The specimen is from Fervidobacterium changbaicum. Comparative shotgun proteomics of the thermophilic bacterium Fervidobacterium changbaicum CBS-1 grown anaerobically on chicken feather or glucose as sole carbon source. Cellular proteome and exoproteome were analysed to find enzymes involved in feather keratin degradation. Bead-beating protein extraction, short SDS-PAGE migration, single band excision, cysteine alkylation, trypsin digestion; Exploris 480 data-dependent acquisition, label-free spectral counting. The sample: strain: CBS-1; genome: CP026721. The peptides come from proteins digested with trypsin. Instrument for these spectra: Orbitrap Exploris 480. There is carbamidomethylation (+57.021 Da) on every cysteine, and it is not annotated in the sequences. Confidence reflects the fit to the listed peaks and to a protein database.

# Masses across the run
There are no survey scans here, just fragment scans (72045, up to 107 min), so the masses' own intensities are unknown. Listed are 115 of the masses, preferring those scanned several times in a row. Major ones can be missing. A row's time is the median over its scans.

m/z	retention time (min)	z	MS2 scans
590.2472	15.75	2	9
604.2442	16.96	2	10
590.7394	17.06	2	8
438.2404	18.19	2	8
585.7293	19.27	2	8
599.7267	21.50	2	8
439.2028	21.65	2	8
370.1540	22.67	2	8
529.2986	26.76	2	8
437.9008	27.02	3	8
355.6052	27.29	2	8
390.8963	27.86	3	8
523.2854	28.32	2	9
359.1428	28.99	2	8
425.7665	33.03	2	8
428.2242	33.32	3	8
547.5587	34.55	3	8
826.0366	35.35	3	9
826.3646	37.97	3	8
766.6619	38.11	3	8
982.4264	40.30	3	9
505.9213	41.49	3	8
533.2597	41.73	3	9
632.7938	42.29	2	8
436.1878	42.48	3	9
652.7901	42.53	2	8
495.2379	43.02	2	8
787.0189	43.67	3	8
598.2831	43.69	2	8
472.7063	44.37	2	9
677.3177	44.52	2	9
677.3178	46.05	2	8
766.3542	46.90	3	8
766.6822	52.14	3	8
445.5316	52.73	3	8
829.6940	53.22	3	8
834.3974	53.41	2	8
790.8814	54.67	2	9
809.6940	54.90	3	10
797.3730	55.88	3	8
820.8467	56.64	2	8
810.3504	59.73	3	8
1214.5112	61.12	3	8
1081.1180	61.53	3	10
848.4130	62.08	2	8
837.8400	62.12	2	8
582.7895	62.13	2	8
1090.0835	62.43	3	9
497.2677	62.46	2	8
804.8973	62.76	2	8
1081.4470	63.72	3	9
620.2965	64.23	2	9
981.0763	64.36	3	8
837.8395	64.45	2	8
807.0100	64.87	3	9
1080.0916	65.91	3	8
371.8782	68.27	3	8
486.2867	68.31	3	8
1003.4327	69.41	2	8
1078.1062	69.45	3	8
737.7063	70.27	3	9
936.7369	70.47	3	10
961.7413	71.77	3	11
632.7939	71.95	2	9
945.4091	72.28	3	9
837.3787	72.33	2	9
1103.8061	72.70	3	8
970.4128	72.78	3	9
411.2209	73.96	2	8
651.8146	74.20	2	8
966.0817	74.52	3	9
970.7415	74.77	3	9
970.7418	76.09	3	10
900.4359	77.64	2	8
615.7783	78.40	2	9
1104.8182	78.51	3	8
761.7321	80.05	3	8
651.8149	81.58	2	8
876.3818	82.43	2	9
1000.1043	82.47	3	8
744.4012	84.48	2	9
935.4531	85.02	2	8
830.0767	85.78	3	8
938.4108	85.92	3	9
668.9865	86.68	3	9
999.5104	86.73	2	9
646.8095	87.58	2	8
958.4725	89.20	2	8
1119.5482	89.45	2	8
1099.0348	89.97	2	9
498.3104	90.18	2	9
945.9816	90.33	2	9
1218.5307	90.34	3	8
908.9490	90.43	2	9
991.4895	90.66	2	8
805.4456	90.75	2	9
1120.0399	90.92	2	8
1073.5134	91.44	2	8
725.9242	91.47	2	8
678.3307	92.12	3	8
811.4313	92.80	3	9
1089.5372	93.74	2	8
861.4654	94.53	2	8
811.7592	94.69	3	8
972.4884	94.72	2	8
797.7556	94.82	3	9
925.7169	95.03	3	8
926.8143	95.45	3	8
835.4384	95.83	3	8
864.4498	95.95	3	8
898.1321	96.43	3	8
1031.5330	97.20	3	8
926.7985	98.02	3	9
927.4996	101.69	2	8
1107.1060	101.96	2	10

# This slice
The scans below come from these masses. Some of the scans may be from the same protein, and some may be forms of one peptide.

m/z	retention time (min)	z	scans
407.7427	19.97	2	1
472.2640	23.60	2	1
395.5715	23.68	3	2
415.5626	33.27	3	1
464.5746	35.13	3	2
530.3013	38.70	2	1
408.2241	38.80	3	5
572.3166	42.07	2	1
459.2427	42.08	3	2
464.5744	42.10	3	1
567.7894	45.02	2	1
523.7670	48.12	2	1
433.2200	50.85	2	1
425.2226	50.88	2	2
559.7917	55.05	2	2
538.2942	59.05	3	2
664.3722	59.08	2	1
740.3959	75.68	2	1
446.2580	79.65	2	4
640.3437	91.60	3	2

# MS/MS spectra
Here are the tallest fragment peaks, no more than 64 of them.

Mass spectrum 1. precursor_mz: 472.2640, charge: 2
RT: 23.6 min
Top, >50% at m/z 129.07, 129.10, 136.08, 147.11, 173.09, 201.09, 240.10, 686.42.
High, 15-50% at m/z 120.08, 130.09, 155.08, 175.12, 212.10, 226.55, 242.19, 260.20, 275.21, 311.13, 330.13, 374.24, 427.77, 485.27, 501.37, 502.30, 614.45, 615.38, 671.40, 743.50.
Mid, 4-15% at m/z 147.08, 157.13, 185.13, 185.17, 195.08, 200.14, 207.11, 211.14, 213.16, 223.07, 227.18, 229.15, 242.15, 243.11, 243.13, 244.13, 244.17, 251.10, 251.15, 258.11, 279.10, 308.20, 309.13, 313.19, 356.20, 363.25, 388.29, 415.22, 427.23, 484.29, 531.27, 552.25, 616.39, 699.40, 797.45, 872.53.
What each peak is: y1 +K 147.11; y2 +I 260.20; y3 +N 374.24; y4 +Q 502.30; y5 +L 615.38; y5 2+ 308.20; y6 +A 686.42; b2 +EQ 258.11; y1-H2O 129.10; y1-NH3 130.09; y2-H2O 242.19; y4-H2O 484.29; y4-NH3 485.27; y7-NH3 797.45; b2-H2O 240.10; b3-H2O 311.13; QAL internal 313.19; ALQN internal 427.23
Proposed peptide: EQALQNIK
Posterior probability: 0.99
From: 2Fe-2S ferredoxin (CBS1_03040, A0ABX5QQS5)

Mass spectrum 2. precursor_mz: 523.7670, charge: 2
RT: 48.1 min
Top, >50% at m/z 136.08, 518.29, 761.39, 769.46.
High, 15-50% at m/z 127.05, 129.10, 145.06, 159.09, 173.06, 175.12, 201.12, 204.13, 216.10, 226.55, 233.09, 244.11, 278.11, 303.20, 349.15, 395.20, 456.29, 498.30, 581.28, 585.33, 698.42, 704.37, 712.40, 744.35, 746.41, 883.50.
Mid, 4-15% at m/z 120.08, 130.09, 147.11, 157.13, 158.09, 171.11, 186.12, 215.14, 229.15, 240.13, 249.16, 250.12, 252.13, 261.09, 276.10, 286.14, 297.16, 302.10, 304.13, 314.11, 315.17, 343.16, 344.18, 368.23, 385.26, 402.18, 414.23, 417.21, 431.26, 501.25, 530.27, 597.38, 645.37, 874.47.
What each peak is: y1 +K 147.11; y2 +G 204.13; y3 +V 303.20; y4 +Q 431.26; y5 +S 518.29; y6 +W 704.37; y7 +G 761.39; y8 +L 874.47; b2 +GD 173.06; b3 +L 286.14; b4 +G 343.16; y1-H2O 129.10; y1-NH3 130.09; y2-H2O 186.12; y4-NH3 414.23; y6-NH3 2+ 344.18; a2 145.06; a4 315.17; WSQ internal 402.18; WSQV internal 501.25; immonium W 159.09
Proposed peptide: GDLGWSQVGK
Posterior probability: 0.99
From: ABC transporter permease (CBS1_10000, A0ABX5QU59)
Probably co-isolated: GDEYWGYR (2+), giving y1 175.12; b3 302.10; y3 395.20; y4 581.28; y5 744.35

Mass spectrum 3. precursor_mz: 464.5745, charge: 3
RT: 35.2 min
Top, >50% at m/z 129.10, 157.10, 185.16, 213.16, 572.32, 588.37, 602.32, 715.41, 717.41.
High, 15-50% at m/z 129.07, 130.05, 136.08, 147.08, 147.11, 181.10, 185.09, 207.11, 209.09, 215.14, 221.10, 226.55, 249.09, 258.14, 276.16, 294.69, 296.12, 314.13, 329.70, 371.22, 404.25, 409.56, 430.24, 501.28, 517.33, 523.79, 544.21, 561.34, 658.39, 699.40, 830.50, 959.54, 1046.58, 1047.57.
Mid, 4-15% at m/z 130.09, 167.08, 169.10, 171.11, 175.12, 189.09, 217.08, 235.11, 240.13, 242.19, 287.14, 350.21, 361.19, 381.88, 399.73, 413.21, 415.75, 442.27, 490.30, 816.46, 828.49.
What each peak is: y1 +K 147.11; y2 +E 276.16; y3 +K 404.25; y4 +L 517.33; y5 +A 588.37; y5 2+ 294.69; y6 +E 717.41; y7 +L 830.50; y7 2+ 415.75; y8 +E 959.54; y9 +S 1046.58; y9 2+ 523.79; y10 2+ +P 572.32; y10 3+ 381.88; b2 +M(ox)T 249.09; y1-H2O 129.10; y1-NH3 130.09; y2-H2O 258.14; y6-H2O 699.40; y6-H2O 2+ 350.21; b2-CH4SO 185.09; b5-H2O 544.21; a2 221.10; PSE-H2O internal 296.12; PSE internal 314.13; EALK internal 442.27
Proposed peptide: M(ox)TPSELEALKEK
Posterior probability: 0.99
From: ABC transporter permease (CBS1_10000, A0ABX5QU59)
Probably co-isolated: VLITAGPTR (2+), giving y1 175.12; b2 213.16; y4 430.24; y5 501.28; y6 602.32; y7 715.41; y8 828.49

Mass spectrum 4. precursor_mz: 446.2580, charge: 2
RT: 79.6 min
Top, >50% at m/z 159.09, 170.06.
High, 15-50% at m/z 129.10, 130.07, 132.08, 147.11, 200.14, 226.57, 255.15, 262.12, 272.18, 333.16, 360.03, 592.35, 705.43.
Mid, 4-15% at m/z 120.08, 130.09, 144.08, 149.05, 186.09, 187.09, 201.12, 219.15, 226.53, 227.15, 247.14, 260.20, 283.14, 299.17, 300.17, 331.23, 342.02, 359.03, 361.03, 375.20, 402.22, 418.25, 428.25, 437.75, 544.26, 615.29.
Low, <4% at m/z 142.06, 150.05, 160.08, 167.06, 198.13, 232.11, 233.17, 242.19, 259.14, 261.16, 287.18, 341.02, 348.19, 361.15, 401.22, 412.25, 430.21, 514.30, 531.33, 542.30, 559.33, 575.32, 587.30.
What each peak is: y1 +K 147.11; y2 +L 260.20; y3 +A 331.23; y5 +FN 592.35; y6 +L 705.43; b2 +WL 300.17; y1-H2O 129.10; y1-NH3 130.09; y2-H2O 242.19; y4-NH3 428.25; y5-NH3 575.32; b4-NH3 544.26; b5-NH3 615.29; a2 272.18; p-NH3 2+ 437.75; NA internal 186.09; LF-CO internal 233.17; LF internal 261.16; FN internal 262.12; NAL internal 299.17; FNA internal 333.16; LFN internal 375.20; immonium F 120.08; immonium W 159.09
Proposed peptide: WLFNALK
Posterior probability: 0.99
From: ABC transporter permease (CBS1_10000, A0ABX5QU59)

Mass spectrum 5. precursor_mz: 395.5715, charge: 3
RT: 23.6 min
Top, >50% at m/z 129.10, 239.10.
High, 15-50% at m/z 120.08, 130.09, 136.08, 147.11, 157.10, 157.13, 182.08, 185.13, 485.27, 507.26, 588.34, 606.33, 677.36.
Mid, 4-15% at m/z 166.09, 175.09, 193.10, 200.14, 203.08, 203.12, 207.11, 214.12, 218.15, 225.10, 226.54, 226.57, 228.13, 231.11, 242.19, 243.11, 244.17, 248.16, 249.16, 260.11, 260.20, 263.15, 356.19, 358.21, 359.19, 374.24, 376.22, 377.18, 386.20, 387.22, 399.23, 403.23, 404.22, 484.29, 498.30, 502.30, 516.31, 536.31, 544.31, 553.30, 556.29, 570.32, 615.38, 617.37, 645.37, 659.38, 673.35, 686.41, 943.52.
Relative to scan 1, this peptide measures about 241.18 Da heavier. Recurring here: scan 1's y1, y2, y3, y4, y5 and y6.
What each peak is: y1 +K 147.11; y2 +I 260.20; y3 +N 374.24; y4 +Q 502.30; y5 +L 615.38; y6 +A 686.41; y8 +EQ 943.52; y9 2+ +K 536.31; b2 +IK 242.19; b5 +EQA 570.32; y1-H2O 129.10; y1-NH3 130.09; y4-H2O 484.29; y4-NH3 485.27; y7-NH3 2+ 399.23; b5-NH3 553.30
Proposed peptide: IKEQALQNIK
Posterior probability: 0.99
From: 2Fe-2S ferredoxin (CBS1_03040, A0ABX5QQS5)

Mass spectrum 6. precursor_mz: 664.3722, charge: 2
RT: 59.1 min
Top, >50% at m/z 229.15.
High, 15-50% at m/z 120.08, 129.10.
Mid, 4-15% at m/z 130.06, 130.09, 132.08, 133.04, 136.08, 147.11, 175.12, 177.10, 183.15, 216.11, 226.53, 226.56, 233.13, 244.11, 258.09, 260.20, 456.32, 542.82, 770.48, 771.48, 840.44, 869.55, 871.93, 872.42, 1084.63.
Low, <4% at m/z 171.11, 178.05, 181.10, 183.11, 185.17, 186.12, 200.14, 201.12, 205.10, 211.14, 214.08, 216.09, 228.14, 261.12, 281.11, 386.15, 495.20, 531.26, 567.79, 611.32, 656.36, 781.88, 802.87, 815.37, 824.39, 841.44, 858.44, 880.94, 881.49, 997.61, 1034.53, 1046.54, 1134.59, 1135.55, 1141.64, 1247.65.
What each peak is: y1 +K 147.11; y2 +L 260.20; y4 +PV 456.32; y7 +GKE 770.48; y8 +V 869.55; y9 +Q 997.61; y10 +S 1084.63; y10 2+ 542.82; b2 +GW 244.11; b8 872.42; y1-H2O 129.10; y1-NH3 130.09; a2 216.11
Proposed peptide: GWSQVGKEPVLK
Posterior probability: 0.99
From: ABC transporter permease (CBS1_10000, A0ABX5QU59)

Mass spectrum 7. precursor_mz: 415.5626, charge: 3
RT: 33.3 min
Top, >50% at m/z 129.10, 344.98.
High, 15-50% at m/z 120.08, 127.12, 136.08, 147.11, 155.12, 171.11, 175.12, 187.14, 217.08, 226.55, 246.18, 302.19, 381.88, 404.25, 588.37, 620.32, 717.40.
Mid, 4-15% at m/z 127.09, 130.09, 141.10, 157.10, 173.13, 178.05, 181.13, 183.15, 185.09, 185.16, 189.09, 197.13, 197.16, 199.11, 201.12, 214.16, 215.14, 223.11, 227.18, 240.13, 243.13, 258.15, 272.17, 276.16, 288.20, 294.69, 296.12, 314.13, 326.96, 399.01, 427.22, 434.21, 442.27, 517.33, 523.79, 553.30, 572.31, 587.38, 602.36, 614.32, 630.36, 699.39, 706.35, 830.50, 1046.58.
Relative to scan 3, this peptide measures about 147.04 Da lighter. The peaks in common include that scan's y4, y5, y5 2+, y7, y9, y9 2+, y10 2+ and y10 3+.
What each peak is: y1 +K 147.11; y2 +E 276.16; y3 +K 404.25; y4 +L 517.33; y5 +A 588.37; y5 2+ 294.69; y7 +LE 830.50; y9 +SE 1046.58; y9 2+ 523.79; y10 2+ +P 572.31; y10 3+ 381.88; b2 +TP 199.11; y1-H2O 129.10; y1-NH3 130.09; y6-H2O 699.39; a2 171.11; a3 258.15; PSE-H2O internal 296.12; PSE internal 314.13; PSEL internal 427.22; EALK internal 442.27
Proposed peptide: TPSELEALKEK
Posterior probability: 0.99
From: ABC transporter permease (CBS1_10000, A0ABX5QU59)

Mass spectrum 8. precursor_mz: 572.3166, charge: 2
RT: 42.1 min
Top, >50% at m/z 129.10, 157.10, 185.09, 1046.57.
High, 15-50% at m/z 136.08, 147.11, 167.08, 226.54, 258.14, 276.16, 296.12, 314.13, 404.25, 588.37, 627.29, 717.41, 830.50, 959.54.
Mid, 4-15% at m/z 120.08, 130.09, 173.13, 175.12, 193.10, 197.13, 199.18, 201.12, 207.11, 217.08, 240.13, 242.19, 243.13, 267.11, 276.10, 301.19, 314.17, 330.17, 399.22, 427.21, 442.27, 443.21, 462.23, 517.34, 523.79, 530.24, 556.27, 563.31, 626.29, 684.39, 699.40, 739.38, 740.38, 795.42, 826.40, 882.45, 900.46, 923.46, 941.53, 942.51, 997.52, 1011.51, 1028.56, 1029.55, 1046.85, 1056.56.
Compared with scan 7, this peptide measures about 101.05 Da lighter. Recurring here: scan 7's y1, y2, y3, y4, y5, y7, y9 and y9 2+.
What each peak is: y1 +K 147.11; y2 +E 276.16; y3 +K 404.25; y4 +L 517.34; y5 +A 588.37; y6 +E 717.41; y7 +L 830.50; y8 +E 959.54; y9 +S 1046.57; y9 2+ 523.79; b2 +PS 185.09; b3 +E 314.13; b6 +LEA 627.29; b7 +L 740.38; b9 +KE 997.52; y1-H2O 129.10; y1-NH3 130.09; y2-H2O 258.14; y6-H2O 699.40; y8-H2O 941.53; y8-NH3 942.51; y9-H2O 1028.56; y9-NH3 1029.55; b2-H2O 167.08; b3-H2O 296.12; a2 157.10; p-H2O 2+ 563.31; SE internal 217.08; LK internal 242.19; EL internal 243.13; LEA internal 314.17; EALK internal 442.27; ELEA internal 443.21
Proposed peptide: PSELEALKEK
Posterior probability: 0.99
From: ABC transporter permease (CBS1_10000, A0ABX5QU59)

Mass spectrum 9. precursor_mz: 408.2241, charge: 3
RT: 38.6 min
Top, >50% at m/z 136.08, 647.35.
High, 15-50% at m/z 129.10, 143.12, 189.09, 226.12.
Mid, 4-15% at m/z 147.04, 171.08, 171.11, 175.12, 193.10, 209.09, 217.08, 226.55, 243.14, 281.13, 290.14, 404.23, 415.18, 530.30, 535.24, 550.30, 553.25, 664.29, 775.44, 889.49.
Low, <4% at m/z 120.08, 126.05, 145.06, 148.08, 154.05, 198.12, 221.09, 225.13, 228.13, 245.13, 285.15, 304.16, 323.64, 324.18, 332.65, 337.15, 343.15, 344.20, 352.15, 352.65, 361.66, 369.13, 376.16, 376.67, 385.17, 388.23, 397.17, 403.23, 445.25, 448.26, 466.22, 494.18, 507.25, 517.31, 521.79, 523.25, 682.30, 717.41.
What each peak is: y1 +R 175.12; y2 +E 304.16; y3 +V 403.23; y4 +F 550.30; y5 +P 647.35; y5 2+ 324.18; y6 +K 775.44; y6 2+ 388.23; y7 +N 889.49; y7 2+ 445.25; y9 2+ +GL 530.30; b2 +YG 221.09; y9-NH3 2+ 521.79; a2 193.10; GL-CO internal 143.12; GL internal 171.11; LN internal 228.13; NK internal 243.14; PF internal 245.13; GLN internal 285.15; PFV internal 344.20; immonium F 120.08; immonium Y 136.08
Proposed peptide: YGLNKPFVER
Posterior probability: 0.99
From: ABC transporter permease (CBS1_10000, A0ABX5QU59)

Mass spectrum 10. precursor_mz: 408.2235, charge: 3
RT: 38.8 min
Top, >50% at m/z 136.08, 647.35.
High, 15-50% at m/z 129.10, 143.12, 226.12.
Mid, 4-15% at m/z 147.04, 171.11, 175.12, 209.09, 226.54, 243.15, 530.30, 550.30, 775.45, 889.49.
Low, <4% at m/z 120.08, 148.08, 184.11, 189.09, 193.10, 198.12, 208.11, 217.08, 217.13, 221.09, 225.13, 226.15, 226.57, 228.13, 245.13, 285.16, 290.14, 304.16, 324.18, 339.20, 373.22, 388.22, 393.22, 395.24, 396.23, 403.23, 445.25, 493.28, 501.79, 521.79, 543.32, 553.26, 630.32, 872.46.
The same precursor as scan 9 and at about the same time. The peaks in common include that scan's y4, y5, y5 2+, y6, y6 2+, y7, y7 2+ and y9 2+.
What each peak is: y1 +R 175.12; y2 +E 304.16; y3 +V 403.23; y4 +F 550.30; y5 +P 647.35; y5 2+ 324.18; y6 +K 775.45; y6 2+ 388.22; y7 +N 889.49; y7 2+ 445.25; y8 2+ +L 501.79; y9 2+ +G 530.30; b2 +YG 221.09; y5-NH3 630.32; y7-NH3 872.46; y8-NH3 2+ 493.28; y9-NH3 2+ 521.79; a2 193.10; GL-CO internal 143.12; GL internal 171.11; PF-CO internal 217.13; LN internal 228.13; NK internal 243.15; PF internal 245.13; GLN internal 285.16; immonium F 120.08; immonium Y 136.08
Proposed peptide: YGLNKPFVER
Posterior probability: 0.99
From: ABC transporter permease (CBS1_10000, A0ABX5QU59)

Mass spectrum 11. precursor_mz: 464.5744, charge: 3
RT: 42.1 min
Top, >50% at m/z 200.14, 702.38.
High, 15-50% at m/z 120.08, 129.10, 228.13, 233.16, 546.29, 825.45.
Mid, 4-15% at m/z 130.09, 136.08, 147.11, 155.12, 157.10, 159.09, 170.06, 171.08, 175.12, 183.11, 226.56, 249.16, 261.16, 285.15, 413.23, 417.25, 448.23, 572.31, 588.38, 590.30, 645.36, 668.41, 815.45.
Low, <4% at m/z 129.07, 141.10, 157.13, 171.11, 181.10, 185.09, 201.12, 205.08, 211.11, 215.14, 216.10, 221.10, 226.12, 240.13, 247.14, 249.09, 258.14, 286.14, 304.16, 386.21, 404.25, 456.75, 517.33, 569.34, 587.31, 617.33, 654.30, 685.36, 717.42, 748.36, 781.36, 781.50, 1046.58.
The same precursor as scan 3, but 7 min later. Recurring here: that scan's b2, y1, y3, y4, y5, y6, y9 and y10 2+.
What each peak is: y1 +K 147.11; y3 +KE 404.25; y4 +L 517.33; y5 +A 588.38; y6 +E 717.42; y9 +SEL 1046.58; y10 2+ +P 572.31; b2 +M(ox)T 249.09; y1-H2O 129.10; y1-NH3 130.09; y2-H2O 258.14; b2-CH4SO 185.09; a2 221.10
Proposed peptide: M(ox)TPSELEALKEK
Posterior probability: 0.90
From: ABC transporter permease (CBS1_10000, A0ABX5QU59)
Probably co-isolated: NLGVEIER (2+), giving y1 175.12; b2 228.13; b3 285.15; y2 304.16; y3 417.25; y4 546.29; y5 645.36; y6 702.38

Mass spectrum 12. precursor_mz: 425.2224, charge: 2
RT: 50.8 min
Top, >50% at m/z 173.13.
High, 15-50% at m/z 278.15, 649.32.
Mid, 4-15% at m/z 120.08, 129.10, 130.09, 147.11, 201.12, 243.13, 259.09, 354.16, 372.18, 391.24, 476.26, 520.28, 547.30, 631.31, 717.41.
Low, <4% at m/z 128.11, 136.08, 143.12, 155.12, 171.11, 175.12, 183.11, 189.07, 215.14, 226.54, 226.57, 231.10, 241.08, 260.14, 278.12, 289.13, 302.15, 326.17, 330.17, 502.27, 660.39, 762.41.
What each peak is: y1 +K 147.11; y2 +M 278.15; y3 +L 391.24; y4 +E 520.28; y5 +E 649.32; y6 +L 762.41; b2 +SL 201.12; b3 +E 330.17; y1-H2O 129.10; y1-NH3 130.09; y2-H2O 260.14; y4-H2O 502.27; y5-H2O 631.31; b2-H2O 183.11; a2 173.13; LE-CO internal 215.14; EE-CO internal 231.10; EE-H2O internal 241.08; LE internal 243.13; EE internal 259.09; LEE-H2O internal 354.16; LEE internal 372.18
Proposed peptide: SLEELMK
Posterior probability: 0.99
From: 2Fe-2S ferredoxin (CBS1_03040, A0ABX5QQS5)
Probably co-isolated: MGIAAVMR (2+), giving y1 175.12; b2 189.07; b3 302.15; y4 476.26; y5 547.30; y6 660.39; y7 717.41

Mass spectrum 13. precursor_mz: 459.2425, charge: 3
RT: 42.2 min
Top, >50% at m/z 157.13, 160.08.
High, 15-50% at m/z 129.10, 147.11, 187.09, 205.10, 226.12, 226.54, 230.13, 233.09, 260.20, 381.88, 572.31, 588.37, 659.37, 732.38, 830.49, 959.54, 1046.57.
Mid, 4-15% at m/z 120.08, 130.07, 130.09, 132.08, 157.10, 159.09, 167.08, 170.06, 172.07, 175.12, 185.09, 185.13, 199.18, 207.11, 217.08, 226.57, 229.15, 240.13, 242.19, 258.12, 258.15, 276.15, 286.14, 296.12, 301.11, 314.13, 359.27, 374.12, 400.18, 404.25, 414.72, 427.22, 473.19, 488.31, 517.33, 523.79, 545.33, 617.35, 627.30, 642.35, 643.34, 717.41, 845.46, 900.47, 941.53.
Compared with scan 11, this peptide measures about 16.00 Da lighter. Recurring here: that scan's y1, y3, y4, y5, y6, y9 and y10 2+. Shifted by that mass: that scan's b2 to 233.09.
What each peak is: y1 +K 147.11; y2 +E 276.15; y3 +K 404.25; y4 +L 517.33; y5 +A 588.37; y6 +E 717.41; y7 +L 830.49; y8 +E 959.54; y9 +S 1046.57; y9 2+ 523.79; y10 2+ +P 572.31; y10 3+ 381.88; b2 +MT 233.09; y1-H2O 129.10; y1-NH3 130.09; y2-NH3 2+ 130.07; y8-H2O 941.53; a2 205.10; TPS internal 286.14; PSE-H2O internal 296.12; PSE internal 314.13; PSEL internal 427.22; PSELEA internal 627.30
Proposed peptide: MTPSELEALKEK
Posterior probability: 0.99
From: ABC transporter permease (CBS1_10000, A0ABX5QU59)

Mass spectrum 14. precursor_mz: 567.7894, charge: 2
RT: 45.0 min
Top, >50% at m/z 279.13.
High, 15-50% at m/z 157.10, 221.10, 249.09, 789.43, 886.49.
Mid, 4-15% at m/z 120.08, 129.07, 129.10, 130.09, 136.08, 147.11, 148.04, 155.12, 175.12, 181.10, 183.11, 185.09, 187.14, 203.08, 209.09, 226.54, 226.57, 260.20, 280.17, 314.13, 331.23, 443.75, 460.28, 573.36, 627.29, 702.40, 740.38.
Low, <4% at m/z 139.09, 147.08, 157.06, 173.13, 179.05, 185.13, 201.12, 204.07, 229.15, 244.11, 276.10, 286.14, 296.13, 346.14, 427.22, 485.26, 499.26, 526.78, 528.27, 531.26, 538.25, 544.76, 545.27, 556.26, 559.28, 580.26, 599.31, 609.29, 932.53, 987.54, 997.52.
Relative to scan 11, this peptide measures about 257.14 Da lighter. Recurring here: that scan's b2 and y1. Shifted by that mass, divided by the ion's charge: that scan's y4 to 260.20 (y2 here), y5 to 331.23 (y3 here), y6 to 460.28 (y4 here), y9 to 789.43 (y7 here), y10 2+ to 443.75 (y8 2+ here).
What each peak is: y1 +K 147.11; y2 +L 260.20; y3 +A 331.23; y4 +E 460.28; y5 +L 573.36; y6 +E 702.40; y7 +S 789.43; y8 +P 886.49; y8 2+ 443.75; y9 +T 987.54; b2 +M(ox)T 249.09; b3 +P 346.14; y1-H2O 129.10; y1-NH3 130.09; y9-H2O 2+ 485.26; b2-CH4SO 185.09; a2 221.10; p-NH3 2+ 559.28; TPS internal 286.14; PSE-H2O internal 296.13; PSE internal 314.13; PSEL internal 427.22; PSELE internal 556.26
Proposed peptide: M(ox)TPSELEALK
Posterior probability: 0.99
From: ABC transporter permease (CBS1_10000, A0ABX5QU59)

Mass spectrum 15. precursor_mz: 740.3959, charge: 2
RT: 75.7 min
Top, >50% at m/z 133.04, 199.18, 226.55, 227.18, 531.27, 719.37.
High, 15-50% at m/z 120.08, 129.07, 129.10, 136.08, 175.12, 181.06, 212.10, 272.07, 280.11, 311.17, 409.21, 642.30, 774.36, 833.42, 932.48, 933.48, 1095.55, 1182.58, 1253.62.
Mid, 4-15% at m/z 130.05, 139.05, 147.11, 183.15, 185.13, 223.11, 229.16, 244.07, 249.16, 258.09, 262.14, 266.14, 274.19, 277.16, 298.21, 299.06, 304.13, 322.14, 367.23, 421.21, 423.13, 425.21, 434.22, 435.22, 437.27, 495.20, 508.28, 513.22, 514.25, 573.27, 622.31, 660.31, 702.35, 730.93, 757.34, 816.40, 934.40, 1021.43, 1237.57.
What each peak is: y1 +K 147.11; y2 +D 262.14; y3 +F 409.21; y4 +V 508.28; y5 +N 622.31; y6 +P 719.37; y7 +N 833.42; y8 +V 932.48; y9 +Y 1095.55; y10 +S 1182.58; y11 +A 1253.62; b2 +LL 227.18; b3 +A 298.21; y1-H2O 129.10; y6-NH3 702.35; y7-NH3 816.40; b4-H2O 367.23; a2 199.18; LA internal 185.13; NP internal 212.10; ASY-H2O internal 304.13; VNP internal 311.17; ASY internal 322.14; ASYV internal 421.21; VNPN internal 425.21; LASY internal 435.22; PNVFD internal 573.27; immonium F 120.08; immonium Y 136.08
Proposed peptide: LLASYVNPNVFDK
Posterior probability: 0.99
From: ABC transporter permease (CBS1_10000, A0ABX5QU59)

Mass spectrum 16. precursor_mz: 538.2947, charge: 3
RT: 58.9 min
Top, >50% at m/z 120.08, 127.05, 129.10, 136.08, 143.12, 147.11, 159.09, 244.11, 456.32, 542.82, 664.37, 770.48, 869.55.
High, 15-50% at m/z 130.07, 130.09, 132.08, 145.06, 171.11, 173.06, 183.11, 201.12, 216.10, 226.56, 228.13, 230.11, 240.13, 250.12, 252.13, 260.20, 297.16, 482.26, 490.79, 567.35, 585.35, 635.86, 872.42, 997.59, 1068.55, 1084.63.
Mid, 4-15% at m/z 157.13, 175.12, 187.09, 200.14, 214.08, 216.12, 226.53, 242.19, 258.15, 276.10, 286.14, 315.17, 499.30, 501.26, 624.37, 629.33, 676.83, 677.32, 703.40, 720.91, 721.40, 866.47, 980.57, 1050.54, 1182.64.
Compared with scan 6, this peptide measures about 285.13 Da heavier. The peaks in common include that scan's y1, y2, y4, y7, y8, y9, y10 and y10 2+.
What each peak is: y1 +K 147.11; y2 +L 260.20; y4 +PV 456.32; y5 +E 585.35; y7 +GK 770.48; y8 +V 869.55; y9 +Q 997.59; y9 2+ 499.30; y10 +S 1084.63; y10 2+ 542.82; y11 2+ +W 635.86; y12 2+ +G 664.37; y13 2+ +L 720.91; b2 +GD 173.06; b3 +L 286.14; y1-H2O 129.10; y1-NH3 130.09; y2-H2O 242.19; y5-H2O 567.35; y9-NH3 980.57; y9-NH3 2+ 490.79; a2 145.06; a3 258.15; LG-CO internal 143.12; LG internal 171.11; QV-CO internal 200.14; SQ internal 216.10; QV internal 228.13; GW internal 244.11; SQV-H2O internal 297.16; SQV internal 315.17; immonium W 159.09
Proposed peptide: GDLGWSQVGKEPVLK
Posterior probability: 0.99
From: ABC transporter permease (CBS1_10000, A0ABX5QU59)

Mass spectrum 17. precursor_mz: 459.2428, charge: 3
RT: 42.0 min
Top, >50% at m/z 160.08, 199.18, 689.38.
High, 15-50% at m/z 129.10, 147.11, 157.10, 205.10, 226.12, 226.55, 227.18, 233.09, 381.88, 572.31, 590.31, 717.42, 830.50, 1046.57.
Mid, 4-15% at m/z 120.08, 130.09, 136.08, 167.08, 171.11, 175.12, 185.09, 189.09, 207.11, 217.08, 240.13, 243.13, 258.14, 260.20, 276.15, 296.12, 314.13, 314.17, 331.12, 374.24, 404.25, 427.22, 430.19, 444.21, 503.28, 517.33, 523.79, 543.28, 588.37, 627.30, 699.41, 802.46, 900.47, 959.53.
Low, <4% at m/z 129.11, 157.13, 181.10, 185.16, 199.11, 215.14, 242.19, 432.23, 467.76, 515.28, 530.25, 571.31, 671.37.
The same precursor as scan 13 and at about the same time. The peaks in common include that scan's y5, y6, y7, y8, y9, y9 2+, y10 2+ and y10 3+.
What each peak is: y1 +K 147.11; y2 +E 276.15; y3 +K 404.25; y4 +L 517.33; y5 +A 588.37; y6 +E 717.42; y7 +L 830.50; y8 +E 959.53; y9 +S 1046.57; y9 2+ 523.79; y10 2+ +P 572.31; y10 3+ 381.88; b2 +MT 233.09; y1-H2O 129.10; y1-NH3 130.09; y2-H2O 258.14; a2 205.10; PSE-H2O internal 296.12; PSE internal 314.13; PSEL internal 427.22; PSELEA internal 627.30
Proposed peptide: MTPSELEALKEK
Posterior probability: 0.99
From: ABC transporter permease (CBS1_10000, A0ABX5QU59)

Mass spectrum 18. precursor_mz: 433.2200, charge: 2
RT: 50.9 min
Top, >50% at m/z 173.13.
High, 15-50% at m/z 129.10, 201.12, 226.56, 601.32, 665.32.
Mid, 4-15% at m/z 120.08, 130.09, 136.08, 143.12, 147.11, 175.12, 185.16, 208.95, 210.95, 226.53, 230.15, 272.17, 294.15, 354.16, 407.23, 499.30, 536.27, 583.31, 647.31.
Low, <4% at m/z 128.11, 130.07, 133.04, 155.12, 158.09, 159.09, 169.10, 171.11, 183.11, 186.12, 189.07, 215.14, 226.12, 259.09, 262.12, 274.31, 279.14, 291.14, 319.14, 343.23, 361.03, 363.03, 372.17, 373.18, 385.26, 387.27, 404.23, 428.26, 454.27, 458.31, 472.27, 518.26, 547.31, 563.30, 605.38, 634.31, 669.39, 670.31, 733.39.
Relative to scan 12, this peptide measures about 16.00 Da heavier. Recurring here: scan 12's b2 and y1. Shifted by that mass: that scan's y2 to 294.15, y3 to 407.23, y4 to 536.27, y5 to 665.32.
What each peak is: y1 +K 147.11; y2 +M(ox) 294.15; y3 +L 407.23; y4 +E 536.27; y5 +E 665.32; b2 +SL 201.12; y1-H2O 129.10; y1-NH3 130.09; y2-CH4SO 230.15; y3-CH4SO 343.23; y4-H2O 518.26; y5-CH4SO 601.32; y5-H2O 647.31; b2-H2O 183.11; a2 173.13; EE internal 259.09
Proposed peptide: SLEELM(ox)K
Posterior probability: 0.99
From: 2Fe-2S ferredoxin (CBS1_03040, A0ABX5QQS5)

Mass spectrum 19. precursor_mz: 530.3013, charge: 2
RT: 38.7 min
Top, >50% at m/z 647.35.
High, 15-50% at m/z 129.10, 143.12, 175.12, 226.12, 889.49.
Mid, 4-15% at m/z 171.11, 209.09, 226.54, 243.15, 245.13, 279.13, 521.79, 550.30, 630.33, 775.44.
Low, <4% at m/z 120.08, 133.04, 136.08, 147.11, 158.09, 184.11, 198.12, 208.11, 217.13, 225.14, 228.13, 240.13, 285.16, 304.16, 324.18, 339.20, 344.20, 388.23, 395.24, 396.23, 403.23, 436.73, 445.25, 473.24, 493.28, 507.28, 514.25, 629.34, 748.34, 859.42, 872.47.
Against scan 10, the neutral mass is about 163.06 Da lighter. Recurring here: that scan's y3, y4, y5, y5 2+, y6, y6 2+, y7 and y7 2+.
What each peak is: y1 +R 175.12; y2 +E 304.16; y3 +V 403.23; y4 +F 550.30; y5 +P 647.35; y5 2+ 324.18; y6 +K 775.44; y6 2+ 388.23; y7 +N 889.49; y7 2+ 445.25; b2 +GL 171.11; b3 +N 285.16; y1-NH3 158.09; y5-H2O 629.34; y5-NH3 630.33; y7-NH3 872.47; y7-NH3 2+ 436.73; b4-H2O 395.24; b4-NH3 396.23; b4-H2O 2+ 198.12; b5-NH3 493.28; a2 143.12; p-NH3 2+ 521.79; PF-CO internal 217.13; LN internal 228.13; NK internal 243.15; PF internal 245.13; PFV internal 344.20; PFVE internal 473.24; immonium F 120.08
Proposed peptide: GLNKPFVER
Posterior probability: 0.99
From: ABC transporter permease (CBS1_10000, A0ABX5QU59)

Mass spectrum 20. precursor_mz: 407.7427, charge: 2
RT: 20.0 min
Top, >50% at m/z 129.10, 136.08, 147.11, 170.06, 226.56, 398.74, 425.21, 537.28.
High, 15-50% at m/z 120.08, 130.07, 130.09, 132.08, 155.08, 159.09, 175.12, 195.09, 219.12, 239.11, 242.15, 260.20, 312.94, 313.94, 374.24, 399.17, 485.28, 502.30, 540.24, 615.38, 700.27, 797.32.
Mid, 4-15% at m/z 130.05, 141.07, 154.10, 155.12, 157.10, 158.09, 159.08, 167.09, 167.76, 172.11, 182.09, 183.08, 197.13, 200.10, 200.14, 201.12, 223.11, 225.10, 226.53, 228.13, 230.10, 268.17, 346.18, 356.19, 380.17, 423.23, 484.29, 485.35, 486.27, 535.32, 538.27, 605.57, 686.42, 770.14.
Relative to scan 1, this peptide measures about 129.04 Da lighter. Shared peaks include that scan's y1, y2, y3, y4, y5 and y6.
What each peak is: y1 +K 147.11; y2 +I 260.20; y3 +N 374.24; y4 +Q 502.30; y5 +L 615.38; y6 +A 686.42; b2 +QA 200.10; y1-H2O 129.10; y1-NH3 130.09; y4-H2O 484.29; y4-NH3 485.28; b2-H2O 182.09; b2-NH3 183.08; b4-H2O 423.23; b5-H2O 537.28; a2 172.11; p-H2O 2+ 398.74; LQN internal 356.19
Proposed peptide: QALQNIK
Posterior probability: 0.99
From: 2Fe-2S ferredoxin (CBS1_03040, A0ABX5QQS5)

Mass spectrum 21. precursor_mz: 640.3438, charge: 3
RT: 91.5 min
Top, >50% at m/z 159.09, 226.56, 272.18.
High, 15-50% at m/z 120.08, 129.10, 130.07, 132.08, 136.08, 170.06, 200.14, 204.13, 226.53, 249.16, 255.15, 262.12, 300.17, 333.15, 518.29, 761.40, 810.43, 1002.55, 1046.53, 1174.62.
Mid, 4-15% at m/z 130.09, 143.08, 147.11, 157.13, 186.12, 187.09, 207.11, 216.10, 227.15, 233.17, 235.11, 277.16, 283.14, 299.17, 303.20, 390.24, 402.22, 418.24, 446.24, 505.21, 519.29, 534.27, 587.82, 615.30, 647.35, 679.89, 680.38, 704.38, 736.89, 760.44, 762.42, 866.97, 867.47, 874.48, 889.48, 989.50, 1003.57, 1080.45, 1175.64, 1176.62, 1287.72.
Compared with scan 2, this peptide measures about 872.49 Da heavier. Shared peaks include that scan's y1, y2, y3, y5, y7 and y8.
What each peak is: y1 +K 147.11; y2 +G 204.13; y3 +V 303.20; y5 +SQ 518.29; y7 +GW 761.40; y8 +L 874.48; y9 +D 989.50; y10 +G 1046.53; y11 +K 1174.62; y11 2+ 587.82; y12 +L 1287.72; y14 2+ +NA 736.89; y15 2+ +F 810.43; y16 2+ +L 866.97; b2 +WL 300.17; y1-H2O 129.10; y1-NH3 130.09; y2-H2O 186.12; b5-NH3 615.30; a2 272.18; SQ internal 216.10; FN internal 262.12; NAL internal 299.17; FNA internal 333.15; LFNA internal 446.24; immonium F 120.08; immonium W 159.09; y16 2+ iso1 867.47
Proposed peptide: WLFNALKGDLGWSQVGK
Posterior probability: 0.99
From: ABC transporter permease (CBS1_10000, A0ABX5QU59)

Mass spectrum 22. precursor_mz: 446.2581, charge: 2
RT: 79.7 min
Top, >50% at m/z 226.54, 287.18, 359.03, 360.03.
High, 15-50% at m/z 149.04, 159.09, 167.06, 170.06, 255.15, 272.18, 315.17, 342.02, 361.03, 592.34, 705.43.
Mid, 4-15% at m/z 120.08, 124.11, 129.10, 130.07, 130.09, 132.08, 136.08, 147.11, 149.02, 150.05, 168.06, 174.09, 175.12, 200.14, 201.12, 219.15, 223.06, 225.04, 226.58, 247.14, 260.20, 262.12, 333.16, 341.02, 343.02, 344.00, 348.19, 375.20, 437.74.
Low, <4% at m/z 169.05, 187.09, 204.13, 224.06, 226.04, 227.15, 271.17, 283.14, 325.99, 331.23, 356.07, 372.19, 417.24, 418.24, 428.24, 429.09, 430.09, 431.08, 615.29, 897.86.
Same precursor as scan 4 and at about the same time. Recurring here: that scan's y1, y2, y3, y5 and y6.
What each peak is: y1 +K 147.11; y2 +L 260.20; y3 +A 331.23; y5 +FN 592.34; y6 +L 705.43; y1-H2O 129.10; y1-NH3 130.09; b5-NH3 615.29; a2 272.18; p-NH3 2+ 437.74; immonium F 120.08; immonium W 159.09
Proposed peptide: WLFNALK
Posterior probability: 0.98
From: ABC transporter permease (CBS1_10000, A0ABX5QU59)

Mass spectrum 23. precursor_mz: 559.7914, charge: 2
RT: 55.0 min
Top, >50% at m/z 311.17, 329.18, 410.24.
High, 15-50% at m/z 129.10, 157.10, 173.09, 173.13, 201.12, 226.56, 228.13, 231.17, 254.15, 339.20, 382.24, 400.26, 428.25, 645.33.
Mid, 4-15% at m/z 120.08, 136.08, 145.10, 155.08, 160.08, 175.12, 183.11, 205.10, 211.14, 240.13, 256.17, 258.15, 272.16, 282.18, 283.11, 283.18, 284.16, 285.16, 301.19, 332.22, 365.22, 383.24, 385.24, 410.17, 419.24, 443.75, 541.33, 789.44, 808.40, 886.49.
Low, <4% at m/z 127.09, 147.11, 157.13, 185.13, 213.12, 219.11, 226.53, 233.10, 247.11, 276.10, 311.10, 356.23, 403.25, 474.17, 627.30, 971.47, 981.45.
Against scan 14, this peptide measures about 16.00 Da lighter. The peaks in common include scan 14's y1, y7, y8 and y8 2+. Moved by the same mass: that scan's b2 to 233.10.
What each peak is: y1 +K 147.11; y7 789.44; y8 +P 886.49; y8 2+ 443.75; b2 +MT 233.10; y1-H2O 129.10; a2 205.10
Proposed peptide: MTPSELEALK
Posterior probability: 0.90
From: ABC transporter permease (CBS1_10000, A0ABX5QU59)
Probably co-isolated: M(ox)YYPEPFR (2+), giving y1 175.12; y3 419.24; y5 645.33; y6 808.40; y7 971.47

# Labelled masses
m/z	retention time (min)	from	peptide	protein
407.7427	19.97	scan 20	QALQNIK	2Fe-2S ferredoxin (A0ABX5QQS5)
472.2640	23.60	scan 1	EQALQNIK	2Fe-2S ferredoxin (A0ABX5QQS5)
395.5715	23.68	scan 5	IKEQALQNIK	2Fe-2S ferredoxin (A0ABX5QQS5)
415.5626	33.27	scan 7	TPSELEALKEK	ABC transporter permease (A0ABX5QU59)
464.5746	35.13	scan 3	M(ox)TPSELEALKEK	ABC transporter permease (A0ABX5QU59)
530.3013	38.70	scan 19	GLNKPFVER	ABC transporter permease (A0ABX5QU59)
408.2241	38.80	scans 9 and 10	YGLNKPFVER	ABC transporter permease (A0ABX5QU59)
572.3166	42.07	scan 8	PSELEALKEK	ABC transporter permease (A0ABX5QU59)
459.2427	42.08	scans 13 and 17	MTPSELEALKEK	ABC transporter permease (A0ABX5QU59)
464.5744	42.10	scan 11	M(ox)TPSELEALKEK	ABC transporter permease (A0ABX5QU59)
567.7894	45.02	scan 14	M(ox)TPSELEALK	ABC transporter permease (A0ABX5QU59)
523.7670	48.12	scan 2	GDLGWSQVGK	ABC transporter permease (A0ABX5QU59)
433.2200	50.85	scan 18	SLEELM(ox)K	2Fe-2S ferredoxin (A0ABX5QQS5)
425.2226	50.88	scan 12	SLEELMK	2Fe-2S ferredoxin (A0ABX5QQS5)
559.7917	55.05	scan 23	MTPSELEALK	ABC transporter permease (A0ABX5QU59)
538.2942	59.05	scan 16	GDLGWSQVGKEPVLK	ABC transporter permease (A0ABX5QU59)
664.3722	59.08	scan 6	GWSQVGKEPVLK	ABC transporter permease (A0ABX5QU59)
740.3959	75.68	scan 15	LLASYVNPNVFDK	ABC transporter permease (A0ABX5QU59)
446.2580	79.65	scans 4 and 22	WLFNALK	ABC transporter permease (A0ABX5QU59)
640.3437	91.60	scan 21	WLFNALKGDLGWSQVGK	ABC transporter permease (A0ABX5QU59)

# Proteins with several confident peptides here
- Scans 1, 5, 12, 18 and 20: 4 peptides of 2Fe-2S ferredoxin (CBS1_03040, A0ABX5QQS5). These scans cover residues 6-22 of its 125 residues.
- Scans 2, 3, 4, 6, 7, 8, 9, 10, 11, 13, 14, 15, 16, 17, 19, 21, 22 and 23: 12 peptides of ABC transporter permease (CBS1_10000, A0ABX5QU59). These scans cover residues 35-69 and 73-94 of its 345 residues.